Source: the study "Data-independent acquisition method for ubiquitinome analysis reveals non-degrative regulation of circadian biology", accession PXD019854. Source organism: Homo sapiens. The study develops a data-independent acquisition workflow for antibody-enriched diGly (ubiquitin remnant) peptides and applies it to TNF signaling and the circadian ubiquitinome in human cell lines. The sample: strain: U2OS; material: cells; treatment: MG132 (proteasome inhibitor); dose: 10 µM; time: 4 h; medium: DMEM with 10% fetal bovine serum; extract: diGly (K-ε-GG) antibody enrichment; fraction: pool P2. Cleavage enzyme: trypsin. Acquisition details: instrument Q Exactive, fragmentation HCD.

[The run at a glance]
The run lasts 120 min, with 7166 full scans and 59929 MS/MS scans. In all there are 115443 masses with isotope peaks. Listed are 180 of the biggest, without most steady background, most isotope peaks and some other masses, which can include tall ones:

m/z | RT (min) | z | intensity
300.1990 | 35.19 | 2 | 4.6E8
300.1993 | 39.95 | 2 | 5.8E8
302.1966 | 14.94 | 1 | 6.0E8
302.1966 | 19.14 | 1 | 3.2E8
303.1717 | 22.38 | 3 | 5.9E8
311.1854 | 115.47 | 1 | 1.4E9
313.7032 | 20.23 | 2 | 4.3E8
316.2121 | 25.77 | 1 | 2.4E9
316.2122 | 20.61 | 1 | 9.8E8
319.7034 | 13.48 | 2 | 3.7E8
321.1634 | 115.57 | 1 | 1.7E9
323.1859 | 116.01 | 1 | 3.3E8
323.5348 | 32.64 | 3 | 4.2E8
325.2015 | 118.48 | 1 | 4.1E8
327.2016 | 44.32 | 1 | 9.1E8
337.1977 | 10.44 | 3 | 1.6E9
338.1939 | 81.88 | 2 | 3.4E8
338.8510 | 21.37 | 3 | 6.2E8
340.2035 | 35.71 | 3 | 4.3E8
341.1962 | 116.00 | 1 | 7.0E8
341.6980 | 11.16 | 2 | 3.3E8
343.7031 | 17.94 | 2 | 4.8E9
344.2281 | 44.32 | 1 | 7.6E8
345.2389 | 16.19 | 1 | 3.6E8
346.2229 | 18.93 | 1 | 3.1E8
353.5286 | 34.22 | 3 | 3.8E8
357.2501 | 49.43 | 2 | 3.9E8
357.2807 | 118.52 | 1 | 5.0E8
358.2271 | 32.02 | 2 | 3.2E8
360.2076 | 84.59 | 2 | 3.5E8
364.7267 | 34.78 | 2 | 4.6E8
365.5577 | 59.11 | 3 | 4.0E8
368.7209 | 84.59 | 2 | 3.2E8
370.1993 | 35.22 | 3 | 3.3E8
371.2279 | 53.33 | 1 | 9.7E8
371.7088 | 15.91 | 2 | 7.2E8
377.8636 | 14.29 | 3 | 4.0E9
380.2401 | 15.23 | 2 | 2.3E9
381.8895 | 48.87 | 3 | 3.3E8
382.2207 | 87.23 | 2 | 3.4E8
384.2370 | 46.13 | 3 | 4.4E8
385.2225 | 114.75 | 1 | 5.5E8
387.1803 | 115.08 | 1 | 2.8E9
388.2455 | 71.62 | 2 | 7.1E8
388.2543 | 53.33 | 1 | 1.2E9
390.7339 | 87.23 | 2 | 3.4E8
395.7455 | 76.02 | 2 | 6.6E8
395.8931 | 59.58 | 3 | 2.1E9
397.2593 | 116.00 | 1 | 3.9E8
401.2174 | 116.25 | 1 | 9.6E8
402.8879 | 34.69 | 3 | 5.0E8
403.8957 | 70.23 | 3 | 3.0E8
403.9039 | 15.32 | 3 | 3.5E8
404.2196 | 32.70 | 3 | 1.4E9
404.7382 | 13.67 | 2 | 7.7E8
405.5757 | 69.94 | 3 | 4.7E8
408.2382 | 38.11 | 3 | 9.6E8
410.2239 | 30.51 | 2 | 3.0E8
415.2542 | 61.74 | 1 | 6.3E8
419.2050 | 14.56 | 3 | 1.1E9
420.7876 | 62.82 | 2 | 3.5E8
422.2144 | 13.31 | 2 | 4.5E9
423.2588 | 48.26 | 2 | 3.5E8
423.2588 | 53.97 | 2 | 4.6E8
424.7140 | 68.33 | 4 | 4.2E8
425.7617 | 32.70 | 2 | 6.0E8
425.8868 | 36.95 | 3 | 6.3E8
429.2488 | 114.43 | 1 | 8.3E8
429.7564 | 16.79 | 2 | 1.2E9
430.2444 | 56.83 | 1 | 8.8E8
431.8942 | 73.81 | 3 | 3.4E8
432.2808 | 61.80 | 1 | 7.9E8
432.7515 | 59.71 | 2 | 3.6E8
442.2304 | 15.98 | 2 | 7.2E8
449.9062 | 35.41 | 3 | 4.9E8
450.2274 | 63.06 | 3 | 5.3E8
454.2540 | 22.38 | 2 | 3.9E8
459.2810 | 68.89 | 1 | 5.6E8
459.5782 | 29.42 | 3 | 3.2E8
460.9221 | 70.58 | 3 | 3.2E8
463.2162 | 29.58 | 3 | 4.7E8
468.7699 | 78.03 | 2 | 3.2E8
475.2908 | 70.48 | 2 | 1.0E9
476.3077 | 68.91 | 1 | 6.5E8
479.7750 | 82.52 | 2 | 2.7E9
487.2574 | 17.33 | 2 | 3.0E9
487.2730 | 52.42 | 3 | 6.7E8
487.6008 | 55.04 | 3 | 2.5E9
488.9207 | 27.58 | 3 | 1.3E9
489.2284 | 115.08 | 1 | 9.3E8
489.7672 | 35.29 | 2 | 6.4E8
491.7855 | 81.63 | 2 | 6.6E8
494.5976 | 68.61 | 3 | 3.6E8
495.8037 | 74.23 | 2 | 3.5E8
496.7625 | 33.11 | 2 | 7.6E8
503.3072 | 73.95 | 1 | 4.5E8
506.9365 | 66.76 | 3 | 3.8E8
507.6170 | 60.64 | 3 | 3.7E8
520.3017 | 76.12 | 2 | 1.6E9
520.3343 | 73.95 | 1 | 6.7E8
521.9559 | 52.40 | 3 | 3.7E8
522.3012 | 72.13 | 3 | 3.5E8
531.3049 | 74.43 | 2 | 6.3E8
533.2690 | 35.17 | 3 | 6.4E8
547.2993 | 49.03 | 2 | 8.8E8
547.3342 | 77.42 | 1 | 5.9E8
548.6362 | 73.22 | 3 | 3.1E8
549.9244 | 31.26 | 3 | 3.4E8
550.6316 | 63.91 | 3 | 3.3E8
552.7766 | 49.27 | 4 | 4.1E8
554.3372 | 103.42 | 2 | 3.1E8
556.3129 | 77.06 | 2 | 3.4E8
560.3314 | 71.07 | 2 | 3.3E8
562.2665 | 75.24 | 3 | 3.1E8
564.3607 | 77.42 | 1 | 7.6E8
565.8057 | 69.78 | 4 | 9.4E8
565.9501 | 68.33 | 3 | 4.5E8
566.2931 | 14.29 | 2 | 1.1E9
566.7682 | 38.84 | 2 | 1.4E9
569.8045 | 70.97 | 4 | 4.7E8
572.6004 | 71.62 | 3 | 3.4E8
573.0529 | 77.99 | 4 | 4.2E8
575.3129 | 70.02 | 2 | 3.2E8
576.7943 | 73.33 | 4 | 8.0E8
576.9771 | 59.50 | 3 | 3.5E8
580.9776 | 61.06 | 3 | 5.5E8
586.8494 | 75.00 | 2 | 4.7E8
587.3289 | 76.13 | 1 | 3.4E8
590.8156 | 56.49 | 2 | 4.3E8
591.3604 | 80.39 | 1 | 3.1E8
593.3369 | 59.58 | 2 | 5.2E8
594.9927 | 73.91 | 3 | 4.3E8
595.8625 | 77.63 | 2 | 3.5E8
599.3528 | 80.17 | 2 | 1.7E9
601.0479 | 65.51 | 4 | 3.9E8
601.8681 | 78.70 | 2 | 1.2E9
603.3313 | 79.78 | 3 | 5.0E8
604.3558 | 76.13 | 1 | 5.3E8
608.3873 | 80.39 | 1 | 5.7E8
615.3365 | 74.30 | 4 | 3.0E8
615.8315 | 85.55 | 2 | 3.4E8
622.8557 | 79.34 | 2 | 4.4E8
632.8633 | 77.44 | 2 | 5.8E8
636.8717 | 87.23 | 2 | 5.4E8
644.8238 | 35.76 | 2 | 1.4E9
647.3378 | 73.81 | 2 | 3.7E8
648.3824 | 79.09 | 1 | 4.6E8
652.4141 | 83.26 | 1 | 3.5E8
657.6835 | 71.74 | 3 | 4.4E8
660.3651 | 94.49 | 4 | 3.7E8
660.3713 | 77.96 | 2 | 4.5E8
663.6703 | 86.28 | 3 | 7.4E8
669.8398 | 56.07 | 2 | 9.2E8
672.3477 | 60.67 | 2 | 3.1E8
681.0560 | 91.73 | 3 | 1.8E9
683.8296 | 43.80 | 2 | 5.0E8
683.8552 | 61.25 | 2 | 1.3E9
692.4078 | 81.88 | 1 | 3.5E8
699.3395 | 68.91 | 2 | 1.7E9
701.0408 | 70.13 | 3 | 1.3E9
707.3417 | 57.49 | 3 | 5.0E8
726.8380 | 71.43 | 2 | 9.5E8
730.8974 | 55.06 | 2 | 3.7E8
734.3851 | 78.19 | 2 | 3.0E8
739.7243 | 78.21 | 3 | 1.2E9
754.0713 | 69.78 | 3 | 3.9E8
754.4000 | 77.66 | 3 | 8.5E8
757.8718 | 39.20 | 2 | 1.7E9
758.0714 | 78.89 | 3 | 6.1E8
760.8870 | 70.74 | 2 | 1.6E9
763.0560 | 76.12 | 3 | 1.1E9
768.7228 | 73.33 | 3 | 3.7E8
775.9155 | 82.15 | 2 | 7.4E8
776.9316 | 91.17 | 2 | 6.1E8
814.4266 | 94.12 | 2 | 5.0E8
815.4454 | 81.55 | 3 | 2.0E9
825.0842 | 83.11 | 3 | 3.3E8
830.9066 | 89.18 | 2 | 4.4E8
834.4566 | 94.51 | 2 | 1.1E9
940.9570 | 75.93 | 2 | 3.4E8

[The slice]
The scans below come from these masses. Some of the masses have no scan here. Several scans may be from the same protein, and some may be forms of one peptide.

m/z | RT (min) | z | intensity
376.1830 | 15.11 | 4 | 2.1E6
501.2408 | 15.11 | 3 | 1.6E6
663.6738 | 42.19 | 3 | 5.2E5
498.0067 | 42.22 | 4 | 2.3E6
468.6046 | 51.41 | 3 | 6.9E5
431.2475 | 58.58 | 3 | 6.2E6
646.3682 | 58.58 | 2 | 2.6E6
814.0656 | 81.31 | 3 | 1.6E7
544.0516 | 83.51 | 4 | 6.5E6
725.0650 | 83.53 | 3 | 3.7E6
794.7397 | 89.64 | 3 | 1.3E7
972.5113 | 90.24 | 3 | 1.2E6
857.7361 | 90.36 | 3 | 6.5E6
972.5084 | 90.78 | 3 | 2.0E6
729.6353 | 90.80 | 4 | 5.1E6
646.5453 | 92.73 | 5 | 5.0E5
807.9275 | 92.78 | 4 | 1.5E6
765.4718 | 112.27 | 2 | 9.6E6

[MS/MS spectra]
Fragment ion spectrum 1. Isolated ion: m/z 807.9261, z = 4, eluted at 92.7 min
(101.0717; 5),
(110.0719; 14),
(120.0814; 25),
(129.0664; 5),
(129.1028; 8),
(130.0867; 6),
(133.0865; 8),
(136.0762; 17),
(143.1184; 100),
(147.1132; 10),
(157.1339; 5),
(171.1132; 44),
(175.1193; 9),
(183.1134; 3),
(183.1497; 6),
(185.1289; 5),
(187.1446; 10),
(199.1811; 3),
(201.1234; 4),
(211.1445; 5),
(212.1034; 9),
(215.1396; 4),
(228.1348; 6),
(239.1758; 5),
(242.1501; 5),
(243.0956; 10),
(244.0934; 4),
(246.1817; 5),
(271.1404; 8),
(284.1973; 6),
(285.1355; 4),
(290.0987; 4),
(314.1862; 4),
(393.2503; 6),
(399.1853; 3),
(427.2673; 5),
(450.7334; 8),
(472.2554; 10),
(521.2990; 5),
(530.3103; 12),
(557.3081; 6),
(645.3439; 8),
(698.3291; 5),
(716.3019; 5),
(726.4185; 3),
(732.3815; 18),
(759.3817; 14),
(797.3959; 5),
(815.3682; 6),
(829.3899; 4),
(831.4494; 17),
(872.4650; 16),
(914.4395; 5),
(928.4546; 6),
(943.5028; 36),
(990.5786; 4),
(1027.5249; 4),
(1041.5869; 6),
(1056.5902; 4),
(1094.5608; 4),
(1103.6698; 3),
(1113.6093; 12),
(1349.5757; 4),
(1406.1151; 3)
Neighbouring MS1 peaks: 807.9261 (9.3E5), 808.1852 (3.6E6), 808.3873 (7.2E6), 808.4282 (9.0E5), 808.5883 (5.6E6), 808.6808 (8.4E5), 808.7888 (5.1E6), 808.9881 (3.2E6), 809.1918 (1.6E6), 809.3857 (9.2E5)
Fragment annotation: y1+ (175.1193), y5+ (645.3439), y6+ (732.3815), y7+ (831.4494), y9+ (1041.5869), y9++ (521.2990), b2+ (314.1862), b3+ (427.2673), b6+ (726.4185), b19++ (1094.5608), Imm-Q (101.0717), Imm-H (110.0719), Imm-F (120.0814)
Proposed peptide: AK(gg)LAEVLEAVM(ox)PHLDQTPNPLVSSVFHR 0.90
Source protein: Ubiquitin conjugation factor E4 A (UBE4A, Q14139)

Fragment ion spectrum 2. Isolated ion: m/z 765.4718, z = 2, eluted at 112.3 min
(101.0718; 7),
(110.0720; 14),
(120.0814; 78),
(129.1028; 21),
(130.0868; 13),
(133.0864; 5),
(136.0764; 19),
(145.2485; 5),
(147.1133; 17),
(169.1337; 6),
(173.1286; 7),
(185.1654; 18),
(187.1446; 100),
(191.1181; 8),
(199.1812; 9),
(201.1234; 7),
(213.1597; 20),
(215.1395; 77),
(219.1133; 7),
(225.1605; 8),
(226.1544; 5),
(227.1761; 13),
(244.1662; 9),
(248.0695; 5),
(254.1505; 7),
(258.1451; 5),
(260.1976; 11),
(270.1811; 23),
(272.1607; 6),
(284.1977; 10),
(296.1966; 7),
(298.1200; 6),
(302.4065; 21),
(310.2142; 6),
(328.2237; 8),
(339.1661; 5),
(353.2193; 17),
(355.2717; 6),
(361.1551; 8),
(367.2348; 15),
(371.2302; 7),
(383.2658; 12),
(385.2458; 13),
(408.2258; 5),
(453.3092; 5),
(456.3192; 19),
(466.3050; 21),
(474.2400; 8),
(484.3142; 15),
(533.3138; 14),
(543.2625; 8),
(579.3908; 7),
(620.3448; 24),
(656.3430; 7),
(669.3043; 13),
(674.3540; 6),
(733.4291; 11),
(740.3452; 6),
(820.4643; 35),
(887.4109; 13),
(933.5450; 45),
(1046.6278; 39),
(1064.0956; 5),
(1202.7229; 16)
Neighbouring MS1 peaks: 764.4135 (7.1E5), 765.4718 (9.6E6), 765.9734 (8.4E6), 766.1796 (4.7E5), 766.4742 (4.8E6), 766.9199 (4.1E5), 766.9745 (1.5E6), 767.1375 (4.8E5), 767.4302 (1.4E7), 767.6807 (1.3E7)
Fragment annotation: y1+ (147.1133), y2+ (260.1976), y4+ (533.3138), y5+ (620.3448), y6+ (733.4291), y7+ (820.4643), y8+ (933.5450), y9+ (1046.6278), y11+ (1202.7229), b2+ (215.1395), b3+ (328.2237), b4+ (385.2458), b5+ (484.3142), y1-H2O+ (129.1028), y1-NH3+ (130.0868), y3-H2O+ (355.2717), b3-H2O+ (310.2142), b4-H2O+ (367.2348), b5-H2O+ (466.3050), b6-H2O+ (579.3908), a2+ (187.1446), a5+ (456.3192), internal LS-CO (173.1286), internal VI-CO (185.1654), internal LL-CO (199.1812), internal LS (201.1234), internal VI (213.1597), internal LL (227.1761), internal SC(cam) (248.0695), internal LGV (270.1811), internal LLG (284.1977), internal ISC(cam) (361.1551), internal LLGV (383.2658), internal ISC(cam)L (474.2400)
Proposed peptide: TLLGVILSISC(cam)LLK 0.99
Source protein: Ubiquitin conjugation factor E4 A (UBE4A, Q14139)

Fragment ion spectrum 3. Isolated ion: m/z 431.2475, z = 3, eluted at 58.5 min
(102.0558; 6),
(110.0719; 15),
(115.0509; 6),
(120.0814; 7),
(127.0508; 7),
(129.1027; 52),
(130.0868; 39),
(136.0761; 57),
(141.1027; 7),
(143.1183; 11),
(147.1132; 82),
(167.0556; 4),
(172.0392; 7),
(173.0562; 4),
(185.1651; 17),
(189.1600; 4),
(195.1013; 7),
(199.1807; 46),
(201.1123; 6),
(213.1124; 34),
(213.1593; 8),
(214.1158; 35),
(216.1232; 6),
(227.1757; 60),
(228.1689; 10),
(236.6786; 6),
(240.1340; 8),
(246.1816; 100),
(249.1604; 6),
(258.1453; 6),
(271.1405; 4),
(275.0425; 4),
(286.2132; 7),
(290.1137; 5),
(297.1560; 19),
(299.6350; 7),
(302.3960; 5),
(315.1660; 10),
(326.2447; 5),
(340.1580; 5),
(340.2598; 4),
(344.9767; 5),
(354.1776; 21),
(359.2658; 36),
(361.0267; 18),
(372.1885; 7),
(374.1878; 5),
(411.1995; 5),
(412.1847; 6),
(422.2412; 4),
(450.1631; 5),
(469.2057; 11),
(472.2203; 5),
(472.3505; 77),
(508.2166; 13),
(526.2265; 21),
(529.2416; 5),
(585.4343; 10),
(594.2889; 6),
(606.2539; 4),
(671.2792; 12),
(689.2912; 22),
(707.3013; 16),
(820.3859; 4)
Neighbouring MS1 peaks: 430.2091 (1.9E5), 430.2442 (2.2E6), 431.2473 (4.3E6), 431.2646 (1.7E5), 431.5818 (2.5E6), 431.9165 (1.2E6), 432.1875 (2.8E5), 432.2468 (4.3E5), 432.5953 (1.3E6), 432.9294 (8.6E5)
Fragment annotation: y1+ (147.1132), y2+ (246.1816), y3+ (359.2658), y4+ (472.3505), y4++ (236.6786), y5+ (585.4343), b2+ (372.1885), b5+ (707.3013), b6+ (820.3859), y1-H2O+ (129.1027), y1-NH3+ (130.0868), y2-H2O+ (228.1689), b2-H2O+ (354.1776), b3-H2O+ (411.1995), b3-NH3+ (412.1847), b4-H2O+ (526.2265), b5-H2O+ (689.2912), a1+ (102.0558), internal GD (173.0562), internal IV-CO (185.1651), internal IL-CO (199.1807), internal IV (213.1593), internal IL (227.1757), internal LIV (326.2447), internal ILI (340.2598), Imm-Y (136.0761)
Proposed peptide: EK(gg)GDYILIVK 0.99
Source protein: Filamin-C (FLNC, Q14315)

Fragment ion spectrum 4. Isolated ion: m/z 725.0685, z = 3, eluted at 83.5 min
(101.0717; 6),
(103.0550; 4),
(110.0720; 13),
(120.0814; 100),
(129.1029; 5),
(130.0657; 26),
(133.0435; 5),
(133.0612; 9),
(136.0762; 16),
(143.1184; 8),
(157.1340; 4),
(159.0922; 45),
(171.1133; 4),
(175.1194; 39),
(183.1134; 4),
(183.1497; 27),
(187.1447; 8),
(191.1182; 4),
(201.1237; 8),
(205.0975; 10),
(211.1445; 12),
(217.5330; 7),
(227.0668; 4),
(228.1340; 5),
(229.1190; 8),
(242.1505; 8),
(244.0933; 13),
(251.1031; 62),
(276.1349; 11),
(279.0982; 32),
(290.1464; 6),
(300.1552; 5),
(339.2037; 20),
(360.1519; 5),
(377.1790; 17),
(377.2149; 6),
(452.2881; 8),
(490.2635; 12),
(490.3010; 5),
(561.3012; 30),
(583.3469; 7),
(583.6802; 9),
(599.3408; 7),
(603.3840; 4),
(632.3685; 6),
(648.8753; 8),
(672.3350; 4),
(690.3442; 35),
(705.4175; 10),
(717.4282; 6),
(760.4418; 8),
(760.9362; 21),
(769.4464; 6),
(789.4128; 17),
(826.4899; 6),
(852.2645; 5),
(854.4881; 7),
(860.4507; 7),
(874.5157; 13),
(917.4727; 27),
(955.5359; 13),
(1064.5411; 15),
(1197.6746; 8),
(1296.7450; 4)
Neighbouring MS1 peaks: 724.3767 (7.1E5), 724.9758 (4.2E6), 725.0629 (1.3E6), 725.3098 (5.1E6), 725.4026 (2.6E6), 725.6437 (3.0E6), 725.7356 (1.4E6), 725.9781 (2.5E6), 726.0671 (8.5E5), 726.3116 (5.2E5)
Fragment annotation: y1+ (175.1194), y3+ (377.2149), y4+ (490.3010), y5+ (603.3840), y6+ (717.4282), y7+ (854.4881), y8+ (955.5359), y9+ (1197.6746), y9++ (599.3408), y10+ (1296.7450), y10++ (648.8753), y11++ (705.4175), y12++ (769.4464), y14++ (874.5157), y14+++ (583.3469), y15+++ (632.3685), b2+ (279.0982), y12-H2O++ (760.4418), y12-NH3++ (760.9362), a2+ (251.1031), internal PI-CO (183.1497), internal PI (211.1445), internal NL (228.1340), internal IQ (242.1505), internal PIQ (339.2037), internal PIQL (452.2881), Imm-Q (101.0717), Imm-H (110.0720), Imm-F (120.0814), Imm-Y (136.0762), y14+++ M+1 (583.6802)
Proposed peptide: DYFPIQLVK(gg)THNLLTTR 0.99
Source protein: Diacylglycerol O-acyltransferase 2 (DGAT2, Q96PD7)
Likely interfering peptide: DQGSC(cam)GSC(cam)WAFGAVEAISDR (3+), giving b2+ (244.0933), y2+ (290.1464), y3+ (377.1790), y4+ (490.2635), y5+ (561.3012), y6+ (690.3442), y7+ (789.4128), b8+ (852.2645), y8+ (860.4507), y9+ (917.4727), y10+ (1064.5411)

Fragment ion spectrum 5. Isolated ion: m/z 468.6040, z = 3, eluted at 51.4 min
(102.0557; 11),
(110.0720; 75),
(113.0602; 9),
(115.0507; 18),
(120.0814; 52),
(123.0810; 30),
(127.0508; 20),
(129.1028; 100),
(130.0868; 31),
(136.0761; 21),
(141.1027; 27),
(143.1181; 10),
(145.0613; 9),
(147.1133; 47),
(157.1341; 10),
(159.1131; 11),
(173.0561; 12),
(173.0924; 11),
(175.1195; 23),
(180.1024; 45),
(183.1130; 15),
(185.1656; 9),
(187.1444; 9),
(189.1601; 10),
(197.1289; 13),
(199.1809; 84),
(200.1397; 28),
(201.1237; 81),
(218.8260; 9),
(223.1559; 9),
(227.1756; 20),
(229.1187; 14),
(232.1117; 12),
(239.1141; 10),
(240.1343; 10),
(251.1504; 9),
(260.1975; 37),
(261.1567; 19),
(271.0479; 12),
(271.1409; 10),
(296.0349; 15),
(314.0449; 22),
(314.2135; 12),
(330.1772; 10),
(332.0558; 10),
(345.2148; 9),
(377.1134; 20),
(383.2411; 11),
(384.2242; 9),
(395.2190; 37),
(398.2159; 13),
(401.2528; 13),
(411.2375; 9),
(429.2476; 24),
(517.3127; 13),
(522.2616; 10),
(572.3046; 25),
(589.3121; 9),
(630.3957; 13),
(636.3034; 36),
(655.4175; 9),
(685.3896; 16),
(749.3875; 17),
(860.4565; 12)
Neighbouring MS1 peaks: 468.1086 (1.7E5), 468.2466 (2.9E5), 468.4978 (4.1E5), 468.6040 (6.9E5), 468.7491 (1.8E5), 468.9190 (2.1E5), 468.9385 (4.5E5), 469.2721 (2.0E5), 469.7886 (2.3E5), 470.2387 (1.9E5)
Fragment annotation: y1+ (147.1133), y2+ (260.1975), y4+ (522.2616), y5+ (636.3034), y6+ (749.3875), y9++ (589.3121), b2+ (227.1756), b5+ (655.4175), y1-H2O+ (129.1028), y1-NH3+ (130.0868), y5-CH4SO+ (572.3046), y6-CH4SO+ (685.3896), a2+ (199.1809), internal NM(ox)D (377.1134), internal K(gg)SV-H2O (411.2375), internal K(gg)SV (429.2476)
Proposed peptide: LIK(gg)SVINM(ox)DIK 0.99
Source protein: Protein ECT2 (ECT2, Q9H8V3)

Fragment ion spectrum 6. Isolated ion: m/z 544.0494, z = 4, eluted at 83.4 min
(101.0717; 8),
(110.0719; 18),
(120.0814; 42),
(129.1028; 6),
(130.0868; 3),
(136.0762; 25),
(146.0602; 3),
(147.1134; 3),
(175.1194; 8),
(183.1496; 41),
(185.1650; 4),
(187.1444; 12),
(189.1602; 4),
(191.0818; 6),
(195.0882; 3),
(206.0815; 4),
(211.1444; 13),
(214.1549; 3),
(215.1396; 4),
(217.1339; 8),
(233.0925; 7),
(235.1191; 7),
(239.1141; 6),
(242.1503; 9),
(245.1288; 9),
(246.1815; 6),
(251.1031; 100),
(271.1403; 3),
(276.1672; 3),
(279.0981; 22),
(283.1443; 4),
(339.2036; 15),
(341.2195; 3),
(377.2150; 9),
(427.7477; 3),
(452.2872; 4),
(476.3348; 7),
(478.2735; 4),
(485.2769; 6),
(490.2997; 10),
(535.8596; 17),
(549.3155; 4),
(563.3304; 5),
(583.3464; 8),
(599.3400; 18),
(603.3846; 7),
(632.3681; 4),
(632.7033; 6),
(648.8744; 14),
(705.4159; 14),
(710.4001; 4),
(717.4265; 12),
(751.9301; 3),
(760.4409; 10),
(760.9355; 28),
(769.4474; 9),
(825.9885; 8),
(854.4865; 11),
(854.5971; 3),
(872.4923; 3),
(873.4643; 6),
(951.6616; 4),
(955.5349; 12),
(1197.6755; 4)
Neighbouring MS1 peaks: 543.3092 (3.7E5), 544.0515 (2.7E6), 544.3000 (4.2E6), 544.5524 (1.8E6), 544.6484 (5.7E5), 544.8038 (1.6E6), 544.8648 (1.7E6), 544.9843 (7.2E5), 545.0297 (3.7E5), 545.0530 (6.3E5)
Same neutral mass as scan 4, at another charge and at about the same time. Shared peaks include scan 4's y8+, y9+, y9++, y10++, y11++, y12++, y14+++ and y15+++.
Fragment annotation: y1+ (175.1194), y2+ (276.1672), y3+ (377.2150), y4+ (490.2997), y5+ (603.3846), y6+ (717.4265), y7+ (854.4865), y7++ (427.7477), y8+ (955.5349), y8++ (478.2735), y9+ (1197.6755), y9++ (599.3400), y10++ (648.8744), y11++ (705.4159), y12++ (769.4474), y13++ (825.9885), y14+++ (583.3464), y15+++ (632.3681), b2+ (279.0981), y12-H2O++ (760.4409), y12-NH3++ (760.9355), a2+ (251.1031), internal PI-CO (183.1496), internal LT-CO (187.1444), internal PI (211.1444), internal IQ-CO (214.1549), internal LT (215.1396), internal FP-CO (217.1339), internal TH (239.1141), internal IQ (242.1503), internal FP (245.1288), internal PIQ (339.2036), internal QLV (341.2195), internal PIQL (452.2872), Imm-Q (101.0717), Imm-H (110.0719), Imm-F (120.0814), Imm-Y (136.0762), y15+++ M+1 (632.7033)
Proposed peptide: DYFPIQLVK(gg)THNLLTTR 0.99
Source protein: Diacylglycerol O-acyltransferase 2 (DGAT2, Q96PD7)

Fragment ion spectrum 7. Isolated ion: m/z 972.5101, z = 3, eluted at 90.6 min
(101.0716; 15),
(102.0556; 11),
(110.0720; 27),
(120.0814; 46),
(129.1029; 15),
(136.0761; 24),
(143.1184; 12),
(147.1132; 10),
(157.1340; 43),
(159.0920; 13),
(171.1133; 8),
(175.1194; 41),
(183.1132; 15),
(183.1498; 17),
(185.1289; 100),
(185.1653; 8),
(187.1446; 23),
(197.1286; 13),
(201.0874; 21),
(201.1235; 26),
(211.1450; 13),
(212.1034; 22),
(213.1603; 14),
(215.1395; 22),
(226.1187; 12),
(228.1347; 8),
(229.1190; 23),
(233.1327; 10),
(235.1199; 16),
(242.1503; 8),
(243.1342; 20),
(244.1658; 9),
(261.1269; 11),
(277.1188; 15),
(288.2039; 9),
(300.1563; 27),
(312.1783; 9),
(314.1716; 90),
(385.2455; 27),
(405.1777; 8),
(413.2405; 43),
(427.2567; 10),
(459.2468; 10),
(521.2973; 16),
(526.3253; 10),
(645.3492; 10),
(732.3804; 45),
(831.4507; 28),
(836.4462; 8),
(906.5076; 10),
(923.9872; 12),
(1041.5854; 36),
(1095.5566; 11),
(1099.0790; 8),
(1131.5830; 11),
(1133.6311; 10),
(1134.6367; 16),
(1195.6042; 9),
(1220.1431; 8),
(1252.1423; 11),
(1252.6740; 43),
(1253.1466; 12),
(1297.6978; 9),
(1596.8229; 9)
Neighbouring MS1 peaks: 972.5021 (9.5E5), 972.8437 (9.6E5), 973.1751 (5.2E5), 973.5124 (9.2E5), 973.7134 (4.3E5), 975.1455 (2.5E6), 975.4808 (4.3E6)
Compared with scan 1, this peptide measures about 313.17 Da lighter. Shared peaks include that scan's y1+, y5+, y6+, y7+, y9+ and y9++. Moved by the same mass: scan 1's b6+ to 413.2405 (b4+ here).
Fragment annotation: y1+ (175.1194), y2+ (312.1783), y3+ (459.2468), y5+ (645.3492), y6+ (732.3804), y7+ (831.4507), y9+ (1041.5854), y9++ (521.2973), y11+ (1252.6740), y14+ (1596.8229), y16++ (923.9872), y19++ (1095.5566), y21++ (1195.6042), y22++ (1252.1423), b2+ (185.1289), b3+ (314.1716), b4+ (413.2405), b5+ (526.3253), b23-H2O++ (1220.1431), a2+ (157.1340), a4+ (385.2455), internal AV-CO (143.1184), internal AV (171.1133), internal PL-CO (183.1498), internal VL-CO (185.1653), internal AE (201.0874), internal EV-CO (201.1235), internal PL (211.1450), internal PN (212.1034), internal VL (213.1603), internal LE-CO (215.1395), internal EV (229.1190), internal PH (235.1199), internal LE (243.1342), internal AEV (300.1563), Imm-Q (101.0716), Imm-E (102.0556), Imm-H (110.0720), Imm-F (120.0814)
Proposed peptide: LAEVLEAVM(ox)PHLDQTPNPLVSSVFHR 0.99
Source protein: Ubiquitin conjugation factor E4 A (UBE4A, Q14139)

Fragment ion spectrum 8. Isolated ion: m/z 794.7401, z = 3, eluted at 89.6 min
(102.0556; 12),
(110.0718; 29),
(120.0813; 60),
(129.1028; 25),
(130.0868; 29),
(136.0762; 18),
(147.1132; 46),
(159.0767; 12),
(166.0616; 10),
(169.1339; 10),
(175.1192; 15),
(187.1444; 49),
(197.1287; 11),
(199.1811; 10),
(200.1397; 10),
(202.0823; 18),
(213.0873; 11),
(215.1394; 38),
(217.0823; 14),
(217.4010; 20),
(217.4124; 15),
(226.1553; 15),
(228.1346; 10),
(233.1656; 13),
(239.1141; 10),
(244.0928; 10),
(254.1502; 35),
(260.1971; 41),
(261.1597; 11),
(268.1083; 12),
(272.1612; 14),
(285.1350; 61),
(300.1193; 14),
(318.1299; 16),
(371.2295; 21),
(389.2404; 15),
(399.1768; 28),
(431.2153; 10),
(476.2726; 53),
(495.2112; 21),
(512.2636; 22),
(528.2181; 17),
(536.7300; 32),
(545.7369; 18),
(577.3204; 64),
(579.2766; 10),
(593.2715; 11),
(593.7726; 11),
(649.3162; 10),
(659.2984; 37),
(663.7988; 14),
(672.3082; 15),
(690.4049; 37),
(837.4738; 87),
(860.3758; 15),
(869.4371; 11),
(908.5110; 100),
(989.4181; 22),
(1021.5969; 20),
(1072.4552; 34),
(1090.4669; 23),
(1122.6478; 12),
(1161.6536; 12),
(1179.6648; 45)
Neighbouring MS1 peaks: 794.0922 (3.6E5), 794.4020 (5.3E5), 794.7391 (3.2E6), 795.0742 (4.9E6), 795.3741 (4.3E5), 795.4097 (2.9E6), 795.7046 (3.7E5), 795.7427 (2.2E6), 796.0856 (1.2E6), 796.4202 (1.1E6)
Fragment annotation: y1+ (147.1132), y2+ (260.1971), y3+ (389.2404), y4+ (476.2726), y5+ (577.3204), y6+ (690.4049), y7+ (837.4738), y8+ (908.5110), y9+ (1021.5969), y10+ (1122.6478), y11+ (1179.6648), b2+ (285.1350), b3+ (399.1768), b4+ (512.2636), b5+ (659.2984), b7+ (860.3758), b8+ (989.4181), b8++ (495.2112), b9+ (1090.4669), b9++ (545.7369), y1-H2O+ (129.1028), y1-NH3+ (130.0868), y3-H2O+ (371.2295), y11-H2O+ (1161.6536), b9-H2O+ (1072.4552), b9-H2O++ (536.7300), b10-H2O++ (593.2715), b12-H2O++ (672.3082), internal GT (159.0767), internal TI-CO (187.1444), internal TI-H2O (197.1287), internal NI-CO (200.1397), internal SN (202.0823), internal TI (215.1394), internal SE (217.0823), internal NI (228.1346), internal FL-CO (233.1656), internal NE (244.0928), internal TIG-H2O (254.1502), internal FL (261.1597), internal TIG (272.1612), internal TSE-H2O (300.1193), internal TSE (318.1299), internal LTSE (431.2153), Imm-E (102.0556), Imm-H (110.0718), Imm-F (120.0813), b10-H2O++ M+1 (593.7726)
Proposed peptide: FHNIM(ox)SNETIGTLAFLTSEIK 0.99
Source protein: Ubiquitin conjugation factor E4 A (UBE4A, Q14139)

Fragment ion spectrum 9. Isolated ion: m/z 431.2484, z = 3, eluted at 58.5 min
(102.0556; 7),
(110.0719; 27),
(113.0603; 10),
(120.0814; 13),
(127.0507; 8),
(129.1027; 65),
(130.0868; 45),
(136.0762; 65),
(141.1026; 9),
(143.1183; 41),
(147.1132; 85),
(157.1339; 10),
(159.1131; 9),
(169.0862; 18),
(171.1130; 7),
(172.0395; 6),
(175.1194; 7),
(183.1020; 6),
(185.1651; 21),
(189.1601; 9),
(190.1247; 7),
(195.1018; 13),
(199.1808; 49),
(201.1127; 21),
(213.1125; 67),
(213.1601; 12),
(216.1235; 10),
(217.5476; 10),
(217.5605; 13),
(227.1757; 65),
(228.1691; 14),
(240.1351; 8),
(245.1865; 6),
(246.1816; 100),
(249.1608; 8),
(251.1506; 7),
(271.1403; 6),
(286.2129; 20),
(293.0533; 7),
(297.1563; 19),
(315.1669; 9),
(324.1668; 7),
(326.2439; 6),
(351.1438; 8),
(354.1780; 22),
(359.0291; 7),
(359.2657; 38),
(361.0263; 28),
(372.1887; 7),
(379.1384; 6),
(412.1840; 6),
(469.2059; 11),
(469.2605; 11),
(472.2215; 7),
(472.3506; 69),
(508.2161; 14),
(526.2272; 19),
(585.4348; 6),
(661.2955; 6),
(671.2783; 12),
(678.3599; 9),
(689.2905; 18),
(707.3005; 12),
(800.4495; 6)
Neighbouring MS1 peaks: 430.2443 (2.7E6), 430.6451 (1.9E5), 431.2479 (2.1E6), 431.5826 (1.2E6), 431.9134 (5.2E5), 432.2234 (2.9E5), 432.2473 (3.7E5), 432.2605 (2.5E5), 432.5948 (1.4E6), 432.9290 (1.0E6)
Same precursor as scan 3 and at about the same time. The peaks in common include scan 3's b2+, b5+, y1+, y2+, y3+, y4+ and y5+.
Fragment annotation: y1+ (147.1132), y2+ (246.1816), y3+ (359.2657), y4+ (472.3506), y5+ (585.4348), b2+ (372.1887), b5+ (707.3005), y1-H2O+ (129.1027), y1-NH3+ (130.0868), y2-H2O+ (228.1691), b2-H2O+ (354.1780), b3-NH3+ (412.1840), b4-H2O+ (526.2272), b5-H2O+ (689.2905), a1+ (102.0556), internal IV-CO (185.1651), internal IL-CO (199.1808), internal IV (213.1601), internal IL (227.1757), internal LIV (326.2439), Imm-Y (136.0762)
Proposed peptide: EK(gg)GDYILIVK 0.99
Source protein: Filamin-C (FLNC, Q14315)

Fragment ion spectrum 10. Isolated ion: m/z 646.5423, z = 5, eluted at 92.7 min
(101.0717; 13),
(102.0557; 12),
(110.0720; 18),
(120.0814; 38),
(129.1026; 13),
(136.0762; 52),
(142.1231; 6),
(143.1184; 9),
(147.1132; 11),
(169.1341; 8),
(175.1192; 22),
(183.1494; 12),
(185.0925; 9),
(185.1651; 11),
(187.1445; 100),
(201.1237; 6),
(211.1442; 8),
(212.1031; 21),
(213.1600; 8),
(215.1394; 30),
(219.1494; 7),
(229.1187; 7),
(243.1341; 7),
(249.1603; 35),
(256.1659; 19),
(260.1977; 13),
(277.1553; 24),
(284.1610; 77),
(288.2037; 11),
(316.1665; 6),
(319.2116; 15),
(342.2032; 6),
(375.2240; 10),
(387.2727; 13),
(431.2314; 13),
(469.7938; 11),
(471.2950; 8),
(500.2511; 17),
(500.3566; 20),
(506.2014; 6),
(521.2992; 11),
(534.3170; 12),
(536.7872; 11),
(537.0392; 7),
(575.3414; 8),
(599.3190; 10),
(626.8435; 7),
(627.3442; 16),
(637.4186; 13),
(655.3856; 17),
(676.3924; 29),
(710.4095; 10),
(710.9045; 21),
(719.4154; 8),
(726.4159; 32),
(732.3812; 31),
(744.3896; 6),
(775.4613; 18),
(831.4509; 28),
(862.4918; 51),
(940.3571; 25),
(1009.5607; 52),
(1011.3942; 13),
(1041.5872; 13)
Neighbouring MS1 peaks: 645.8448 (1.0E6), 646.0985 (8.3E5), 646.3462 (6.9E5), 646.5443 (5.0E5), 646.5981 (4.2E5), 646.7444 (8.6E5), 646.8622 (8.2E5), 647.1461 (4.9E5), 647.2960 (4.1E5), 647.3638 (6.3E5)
The same neutral mass as scan 1, in a different charge state and at about the same time. Shared peaks include scan 1's b6+, y1+, y6+, y7+, y9+ and y9++.
Fragment annotation: y1+ (175.1192), y6+ (732.3812), y7+ (831.4509), y9+ (1041.5872), y9++ (521.2992), y11++ (626.8435), b5+ (627.3442), b6+ (726.4159), Imm-Q (101.0717), Imm-E (102.0557), Imm-H (110.0720), Imm-F (120.0814)
Proposed peptide: AK(gg)LAEVLEAVM(ox)PHLDQTPNPLVSSVFHR 0.90
Source protein: Ubiquitin conjugation factor E4 A (UBE4A, Q14139)

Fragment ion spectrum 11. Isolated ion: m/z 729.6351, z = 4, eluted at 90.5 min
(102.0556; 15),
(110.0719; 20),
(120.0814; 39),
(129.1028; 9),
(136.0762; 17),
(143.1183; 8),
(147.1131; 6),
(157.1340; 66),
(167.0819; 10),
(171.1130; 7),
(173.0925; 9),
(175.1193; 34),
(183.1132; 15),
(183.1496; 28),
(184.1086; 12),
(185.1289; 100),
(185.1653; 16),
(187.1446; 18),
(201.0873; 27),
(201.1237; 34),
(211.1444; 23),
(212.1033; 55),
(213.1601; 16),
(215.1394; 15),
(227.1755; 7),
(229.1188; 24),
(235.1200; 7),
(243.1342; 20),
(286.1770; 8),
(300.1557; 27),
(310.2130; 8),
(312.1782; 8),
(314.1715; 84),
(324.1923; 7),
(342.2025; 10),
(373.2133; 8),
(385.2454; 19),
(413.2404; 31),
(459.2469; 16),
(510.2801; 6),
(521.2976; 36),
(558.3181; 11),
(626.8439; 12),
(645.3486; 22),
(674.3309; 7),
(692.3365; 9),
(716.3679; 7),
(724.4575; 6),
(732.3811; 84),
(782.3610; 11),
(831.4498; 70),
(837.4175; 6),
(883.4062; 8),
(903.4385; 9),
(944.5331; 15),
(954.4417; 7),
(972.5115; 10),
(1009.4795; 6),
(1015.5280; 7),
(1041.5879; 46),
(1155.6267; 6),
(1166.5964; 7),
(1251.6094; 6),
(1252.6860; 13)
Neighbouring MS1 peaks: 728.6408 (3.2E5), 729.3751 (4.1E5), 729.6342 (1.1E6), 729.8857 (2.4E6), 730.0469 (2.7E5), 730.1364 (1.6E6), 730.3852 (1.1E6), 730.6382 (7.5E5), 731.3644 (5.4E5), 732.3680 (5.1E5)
The same neutral mass as scan 7, in a different charge state and at about the same time. The peaks in common include that scan's y2+, y3+, y5+, y6+, y7+, y9+, y9++ and y11+.
Fragment annotation: y1+ (175.1193), y2+ (312.1782), y3+ (459.2469), y4+ (558.3181), y5+ (645.3486), y6+ (732.3811), y7+ (831.4498), y8+ (944.5331), y9+ (1041.5879), y9++ (521.2976), y10+ (1155.6267), y11+ (1252.6860), y11++ (626.8439), b2+ (185.1289), b3+ (314.1715), b4+ (413.2404), b9+ (972.5115), a2+ (157.1340), a3+ (286.1770), a4+ (385.2454), internal AV-CO (143.1183), internal AV (171.1130), internal AE-CO (173.0925), internal PL-CO (183.1496), internal PN-CO (184.1086), internal VL-CO (185.1653), internal AE (201.0873), internal EV-CO (201.1237), internal PL (211.1444), internal PN (212.1033), internal VL (213.1601), internal LE-CO (215.1394), internal EV (229.1188), internal PH (235.1200), internal LE (243.1342), internal AEV (300.1557), internal PLV (310.2130), internal EVL-H2O (324.1923), internal EVL (342.2025), internal PHLDQT (692.3365), Imm-E (102.0556), Imm-H (110.0719), Imm-F (120.0814)
Proposed peptide: LAEVLEAVM(ox)PHLDQTPNPLVSSVFHR 0.99
Source protein: Ubiquitin conjugation factor E4 A (UBE4A, Q14139)

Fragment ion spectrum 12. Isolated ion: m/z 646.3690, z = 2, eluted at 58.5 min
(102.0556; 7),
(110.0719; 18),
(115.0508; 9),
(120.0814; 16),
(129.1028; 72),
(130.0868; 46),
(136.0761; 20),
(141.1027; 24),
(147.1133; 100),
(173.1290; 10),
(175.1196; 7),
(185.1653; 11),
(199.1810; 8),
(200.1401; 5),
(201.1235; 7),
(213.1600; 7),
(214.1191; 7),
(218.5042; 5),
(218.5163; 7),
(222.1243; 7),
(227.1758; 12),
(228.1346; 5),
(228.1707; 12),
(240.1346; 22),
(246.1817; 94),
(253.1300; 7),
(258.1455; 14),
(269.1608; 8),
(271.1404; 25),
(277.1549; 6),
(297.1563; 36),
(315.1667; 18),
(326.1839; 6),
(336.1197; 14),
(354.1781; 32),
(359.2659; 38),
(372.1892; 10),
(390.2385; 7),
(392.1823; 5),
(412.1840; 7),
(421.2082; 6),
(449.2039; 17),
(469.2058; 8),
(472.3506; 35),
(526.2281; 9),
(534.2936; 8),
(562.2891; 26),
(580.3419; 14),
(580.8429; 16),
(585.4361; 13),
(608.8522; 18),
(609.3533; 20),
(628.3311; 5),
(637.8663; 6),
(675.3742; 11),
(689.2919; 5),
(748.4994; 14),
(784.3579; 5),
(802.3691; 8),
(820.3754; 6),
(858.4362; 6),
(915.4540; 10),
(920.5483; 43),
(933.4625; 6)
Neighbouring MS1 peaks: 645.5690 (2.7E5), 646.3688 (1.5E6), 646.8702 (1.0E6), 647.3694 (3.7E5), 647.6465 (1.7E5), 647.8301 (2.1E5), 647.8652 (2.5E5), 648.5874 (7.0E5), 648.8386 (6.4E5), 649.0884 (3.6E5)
Same neutral mass as scan 9, at another charge and at about the same time. The peaks in common include scan 9's b2+, y1+, y2+, y3+, y4+ and y5+.
Fragment annotation: y1+ (147.1133), y2+ (246.1817), y3+ (359.2659), y4+ (472.3506), y5+ (585.4361), y6+ (748.4994), y8+ (920.5483), b2+ (372.1892), b7+ (933.4625), y1-H2O+ (129.1028), y1-NH3+ (130.0868), y2-H2O+ (228.1707), b2-H2O+ (354.1781), b3-NH3+ (412.1840), b4-H2O+ (526.2281), b5-H2O+ (689.2919), b6-H2O+ (802.3691), b7-H2O+ (915.4540), a1+ (102.0556), internal IV-CO (185.1653), internal IL-CO (199.1810), internal IV (213.1600), internal IL (227.1758), internal YI (277.1549), internal GDY (336.1197), internal YIL (390.2385), internal DYI (392.1823), internal GDYI (449.2039), Imm-Y (136.0761)
Proposed peptide: EK(gg)GDYILIVK 0.99
Source protein: Filamin-C (FLNC, Q14315)

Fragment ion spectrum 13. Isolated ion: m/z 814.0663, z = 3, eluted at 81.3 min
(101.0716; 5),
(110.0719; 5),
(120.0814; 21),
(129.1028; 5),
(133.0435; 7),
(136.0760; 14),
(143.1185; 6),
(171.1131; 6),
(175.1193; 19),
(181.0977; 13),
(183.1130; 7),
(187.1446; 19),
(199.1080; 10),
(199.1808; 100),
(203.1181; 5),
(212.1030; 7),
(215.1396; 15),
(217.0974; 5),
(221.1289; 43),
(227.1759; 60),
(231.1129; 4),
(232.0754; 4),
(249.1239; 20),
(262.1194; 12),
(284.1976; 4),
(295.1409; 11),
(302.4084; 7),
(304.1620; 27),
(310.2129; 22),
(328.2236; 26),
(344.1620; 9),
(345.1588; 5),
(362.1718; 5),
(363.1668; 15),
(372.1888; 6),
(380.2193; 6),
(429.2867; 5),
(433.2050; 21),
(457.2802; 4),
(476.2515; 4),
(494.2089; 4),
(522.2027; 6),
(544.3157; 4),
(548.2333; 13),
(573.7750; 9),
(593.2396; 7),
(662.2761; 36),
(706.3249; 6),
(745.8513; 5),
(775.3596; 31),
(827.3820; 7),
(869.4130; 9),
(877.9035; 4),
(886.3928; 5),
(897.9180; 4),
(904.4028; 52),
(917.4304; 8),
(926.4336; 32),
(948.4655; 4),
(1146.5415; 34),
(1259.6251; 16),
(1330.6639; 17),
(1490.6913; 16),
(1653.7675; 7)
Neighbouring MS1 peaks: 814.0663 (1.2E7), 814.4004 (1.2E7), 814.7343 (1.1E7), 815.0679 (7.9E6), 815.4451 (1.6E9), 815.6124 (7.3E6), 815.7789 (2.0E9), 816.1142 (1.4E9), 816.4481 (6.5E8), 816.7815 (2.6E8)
Fragment annotation: y1+ (175.1193), y2+ (304.1620), y3+ (433.2050), y4+ (548.2333), y5+ (662.2761), y6+ (775.3596), y7+ (904.4028), y8+ (1146.5415), y8++ (573.7750), y9+ (1259.6251), y10+ (1330.6639), y11+ (1490.6913), y11++ (745.8513), y12+ (1653.7675), y12++ (827.3820), y13++ (877.9035), y14++ (926.4336), b2+ (227.1759), b3+ (328.2236), y7-H2O+ (886.3928), y14-H2O++ (917.4304), b3-H2O+ (310.2129), b4-H2O+ (457.2802), a2+ (199.1808), internal PT-CO (171.1131), internal PT-H2O (181.0977), internal LT-CO (187.1446), internal PT (199.1080), internal NP (212.1030), internal LT (215.1396), internal TF-CO (221.1289), internal TF-H2O (231.1129), internal C(cam)A (232.0754), internal TF (249.1239), internal FN (262.1194), internal PTY-H2O (344.1620), internal C(cam)AL (345.1588), internal PTY (362.1718), internal TFN (363.1668), internal K(gg)E (372.1888), internal LTFN (476.2515), internal PTYC(cam) (522.2027), internal PTYC(cam)A (593.2396), internal PTYC(cam)AL (706.3249), Imm-F (120.0814), Imm-C(cam) (133.0435), Imm-Y (136.0760)
Proposed peptide: LLTFNPTYC(cam)ALK(gg)ELNDEER 0.99
Source protein: Ubiquitin conjugation factor E4 A (UBE4A, Q14139)

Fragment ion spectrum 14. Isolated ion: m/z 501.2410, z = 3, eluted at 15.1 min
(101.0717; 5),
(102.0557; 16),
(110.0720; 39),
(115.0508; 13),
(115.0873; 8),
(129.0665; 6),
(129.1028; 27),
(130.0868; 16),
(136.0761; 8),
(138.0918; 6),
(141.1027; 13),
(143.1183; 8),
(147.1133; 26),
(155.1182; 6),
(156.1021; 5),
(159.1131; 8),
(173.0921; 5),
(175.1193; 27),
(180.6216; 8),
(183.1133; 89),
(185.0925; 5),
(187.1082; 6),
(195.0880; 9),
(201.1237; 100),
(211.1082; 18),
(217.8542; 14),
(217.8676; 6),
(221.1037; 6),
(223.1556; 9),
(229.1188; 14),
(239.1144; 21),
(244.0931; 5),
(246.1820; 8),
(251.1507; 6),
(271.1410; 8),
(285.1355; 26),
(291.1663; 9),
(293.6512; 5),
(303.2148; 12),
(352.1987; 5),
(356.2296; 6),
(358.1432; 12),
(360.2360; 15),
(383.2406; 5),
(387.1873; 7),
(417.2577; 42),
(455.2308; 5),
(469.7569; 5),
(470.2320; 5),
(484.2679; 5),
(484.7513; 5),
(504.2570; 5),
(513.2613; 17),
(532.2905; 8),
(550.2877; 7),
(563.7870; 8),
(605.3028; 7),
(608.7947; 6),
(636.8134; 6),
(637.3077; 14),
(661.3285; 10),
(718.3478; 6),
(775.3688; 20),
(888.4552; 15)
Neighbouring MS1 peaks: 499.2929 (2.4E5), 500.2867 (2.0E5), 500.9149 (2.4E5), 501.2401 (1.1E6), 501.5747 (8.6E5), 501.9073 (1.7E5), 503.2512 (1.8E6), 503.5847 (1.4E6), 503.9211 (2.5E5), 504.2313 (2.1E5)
Fragment annotation: y1+ (175.1193), y2+ (417.2577), y3+ (532.2905), y4+ (661.3285), y5+ (775.3688), y6+ (888.4552), y7++ (513.2613), y8++ (563.7870), y9++ (637.3077), b2+ (229.1188), y7-H2O++ (504.2570), y9-CH4SO++ (605.3028), b2-H2O+ (211.1082), b3-H2O+ (358.1432), a1+ (102.0557), a2+ (201.1237), internal TH-H2O (221.1037), internal HI-CO (223.1556), internal TH (239.1144), internal NE (244.0931), internal HI (251.1507), internal THI (352.1987), Imm-H (110.0720)
Proposed peptide: EVM(ox)THINEDK(gg)R 0.99
Source protein: Protein ECT2 (ECT2, Q9H8V3)

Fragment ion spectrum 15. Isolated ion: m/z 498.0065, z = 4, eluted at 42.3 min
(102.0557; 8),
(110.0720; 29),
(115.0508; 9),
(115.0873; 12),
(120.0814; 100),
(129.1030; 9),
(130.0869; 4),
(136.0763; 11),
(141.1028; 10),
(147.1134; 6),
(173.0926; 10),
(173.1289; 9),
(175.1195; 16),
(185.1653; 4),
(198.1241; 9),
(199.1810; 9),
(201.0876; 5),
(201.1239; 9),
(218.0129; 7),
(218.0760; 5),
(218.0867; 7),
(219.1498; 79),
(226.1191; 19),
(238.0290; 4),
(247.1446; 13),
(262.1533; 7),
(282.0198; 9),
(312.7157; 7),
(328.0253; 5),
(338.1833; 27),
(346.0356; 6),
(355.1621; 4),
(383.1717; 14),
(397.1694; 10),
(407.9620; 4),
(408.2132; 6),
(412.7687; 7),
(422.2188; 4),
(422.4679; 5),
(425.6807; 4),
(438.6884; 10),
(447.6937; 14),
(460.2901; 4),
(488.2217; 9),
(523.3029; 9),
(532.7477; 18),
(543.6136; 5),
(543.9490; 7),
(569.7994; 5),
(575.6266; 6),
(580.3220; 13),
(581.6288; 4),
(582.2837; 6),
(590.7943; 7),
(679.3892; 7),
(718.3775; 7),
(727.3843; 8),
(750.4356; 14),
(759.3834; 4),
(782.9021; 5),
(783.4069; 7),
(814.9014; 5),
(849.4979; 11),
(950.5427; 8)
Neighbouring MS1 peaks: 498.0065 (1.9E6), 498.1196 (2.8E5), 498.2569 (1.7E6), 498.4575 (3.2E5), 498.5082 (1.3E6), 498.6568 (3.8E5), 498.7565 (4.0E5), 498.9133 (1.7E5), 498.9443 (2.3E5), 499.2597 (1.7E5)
Fragment annotation: y1+ (175.1195), y2+ (338.1833), y3+ (580.3220), y4+ (679.3892), y6+ (849.4979), y7+ (950.5427), y12++ (759.3834), y14+++ (581.6288), b2+ (247.1446), y12-CH4SO++ (727.3843), y13-NH3++ (814.9014), a2+ (219.1498), internal TV-CO (173.1289), internal PQ-CO (198.1241), internal TV (201.1239), internal PQ (226.1191), internal PQE (355.1621), Imm-E (102.0557), Imm-H (110.0720), Imm-F (120.0814), Imm-Y (136.0763)
Proposed peptide: FVPQEM(ox)GPHTVAVK(gg)YR 0.99
Source protein: Filamin-C (FLNC, Q14315)

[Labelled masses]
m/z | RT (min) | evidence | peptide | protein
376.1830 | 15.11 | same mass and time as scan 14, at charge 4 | EVM(ox)THINEDK(gg)R | ECT2
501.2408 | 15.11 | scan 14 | EVM(ox)THINEDK(gg)R | ECT2
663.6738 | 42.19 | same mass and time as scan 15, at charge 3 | FVPQEM(ox)GPHTVAVK(gg)YR | FLNC
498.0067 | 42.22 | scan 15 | FVPQEM(ox)GPHTVAVK(gg)YR | FLNC
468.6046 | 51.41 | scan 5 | LIK(gg)SVINM(ox)DIK | ECT2
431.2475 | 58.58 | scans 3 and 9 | EK(gg)GDYILIVK | FLNC
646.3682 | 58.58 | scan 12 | EK(gg)GDYILIVK | FLNC
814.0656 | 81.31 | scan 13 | LLTFNPTYC(cam)ALK(gg)ELNDEER | UBE4A
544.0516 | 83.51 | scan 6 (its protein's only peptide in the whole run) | DYFPIQLVK(gg)THNLLTTR | DGAT2 (rests on one peptide)
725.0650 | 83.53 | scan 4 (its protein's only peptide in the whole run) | DYFPIQLVK(gg)THNLLTTR | DGAT2 (rests on one peptide)
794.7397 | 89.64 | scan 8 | FHNIM(ox)SNETIGTLAFLTSEIK | UBE4A
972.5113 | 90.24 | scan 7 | LAEVLEAVM(ox)PHLDQTPNPLVSSVFHR | UBE4A
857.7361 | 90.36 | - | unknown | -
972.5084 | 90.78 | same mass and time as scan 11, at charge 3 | LAEVLEAVM(ox)PHLDQTPNPLVSSVFHR | UBE4A
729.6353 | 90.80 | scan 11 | LAEVLEAVM(ox)PHLDQTPNPLVSSVFHR | UBE4A
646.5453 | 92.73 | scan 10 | AK(gg)LAEVLEAVM(ox)PHLDQTPNPLVSSVFHR | UBE4A
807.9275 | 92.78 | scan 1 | AK(gg)LAEVLEAVM(ox)PHLDQTPNPLVSSVFHR | UBE4A
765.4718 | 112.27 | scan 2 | TLLGVILSISC(cam)LLK | UBE4A

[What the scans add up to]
- Scans 1, 2, 7, 8, 10, 11 and 13: 5 peptides of Ubiquitin conjugation factor E4 A (UBE4A, Q14139). These scans cover residues 328-341, 457-475, 678-705 and 845-865 of its 1066 residues.
- Scans 3, 9, 12 and 15: 2 peptides of Filamin-C (FLNC, Q14315). These scans cover residues 2278-2293 and 2700-2709 of its 2725 residues.
- Scans 5 and 14: 2 peptides of Protein ECT2 (ECT2, Q9H8V3). These scans cover residues 94-104 and 633-643 of its 914 residues.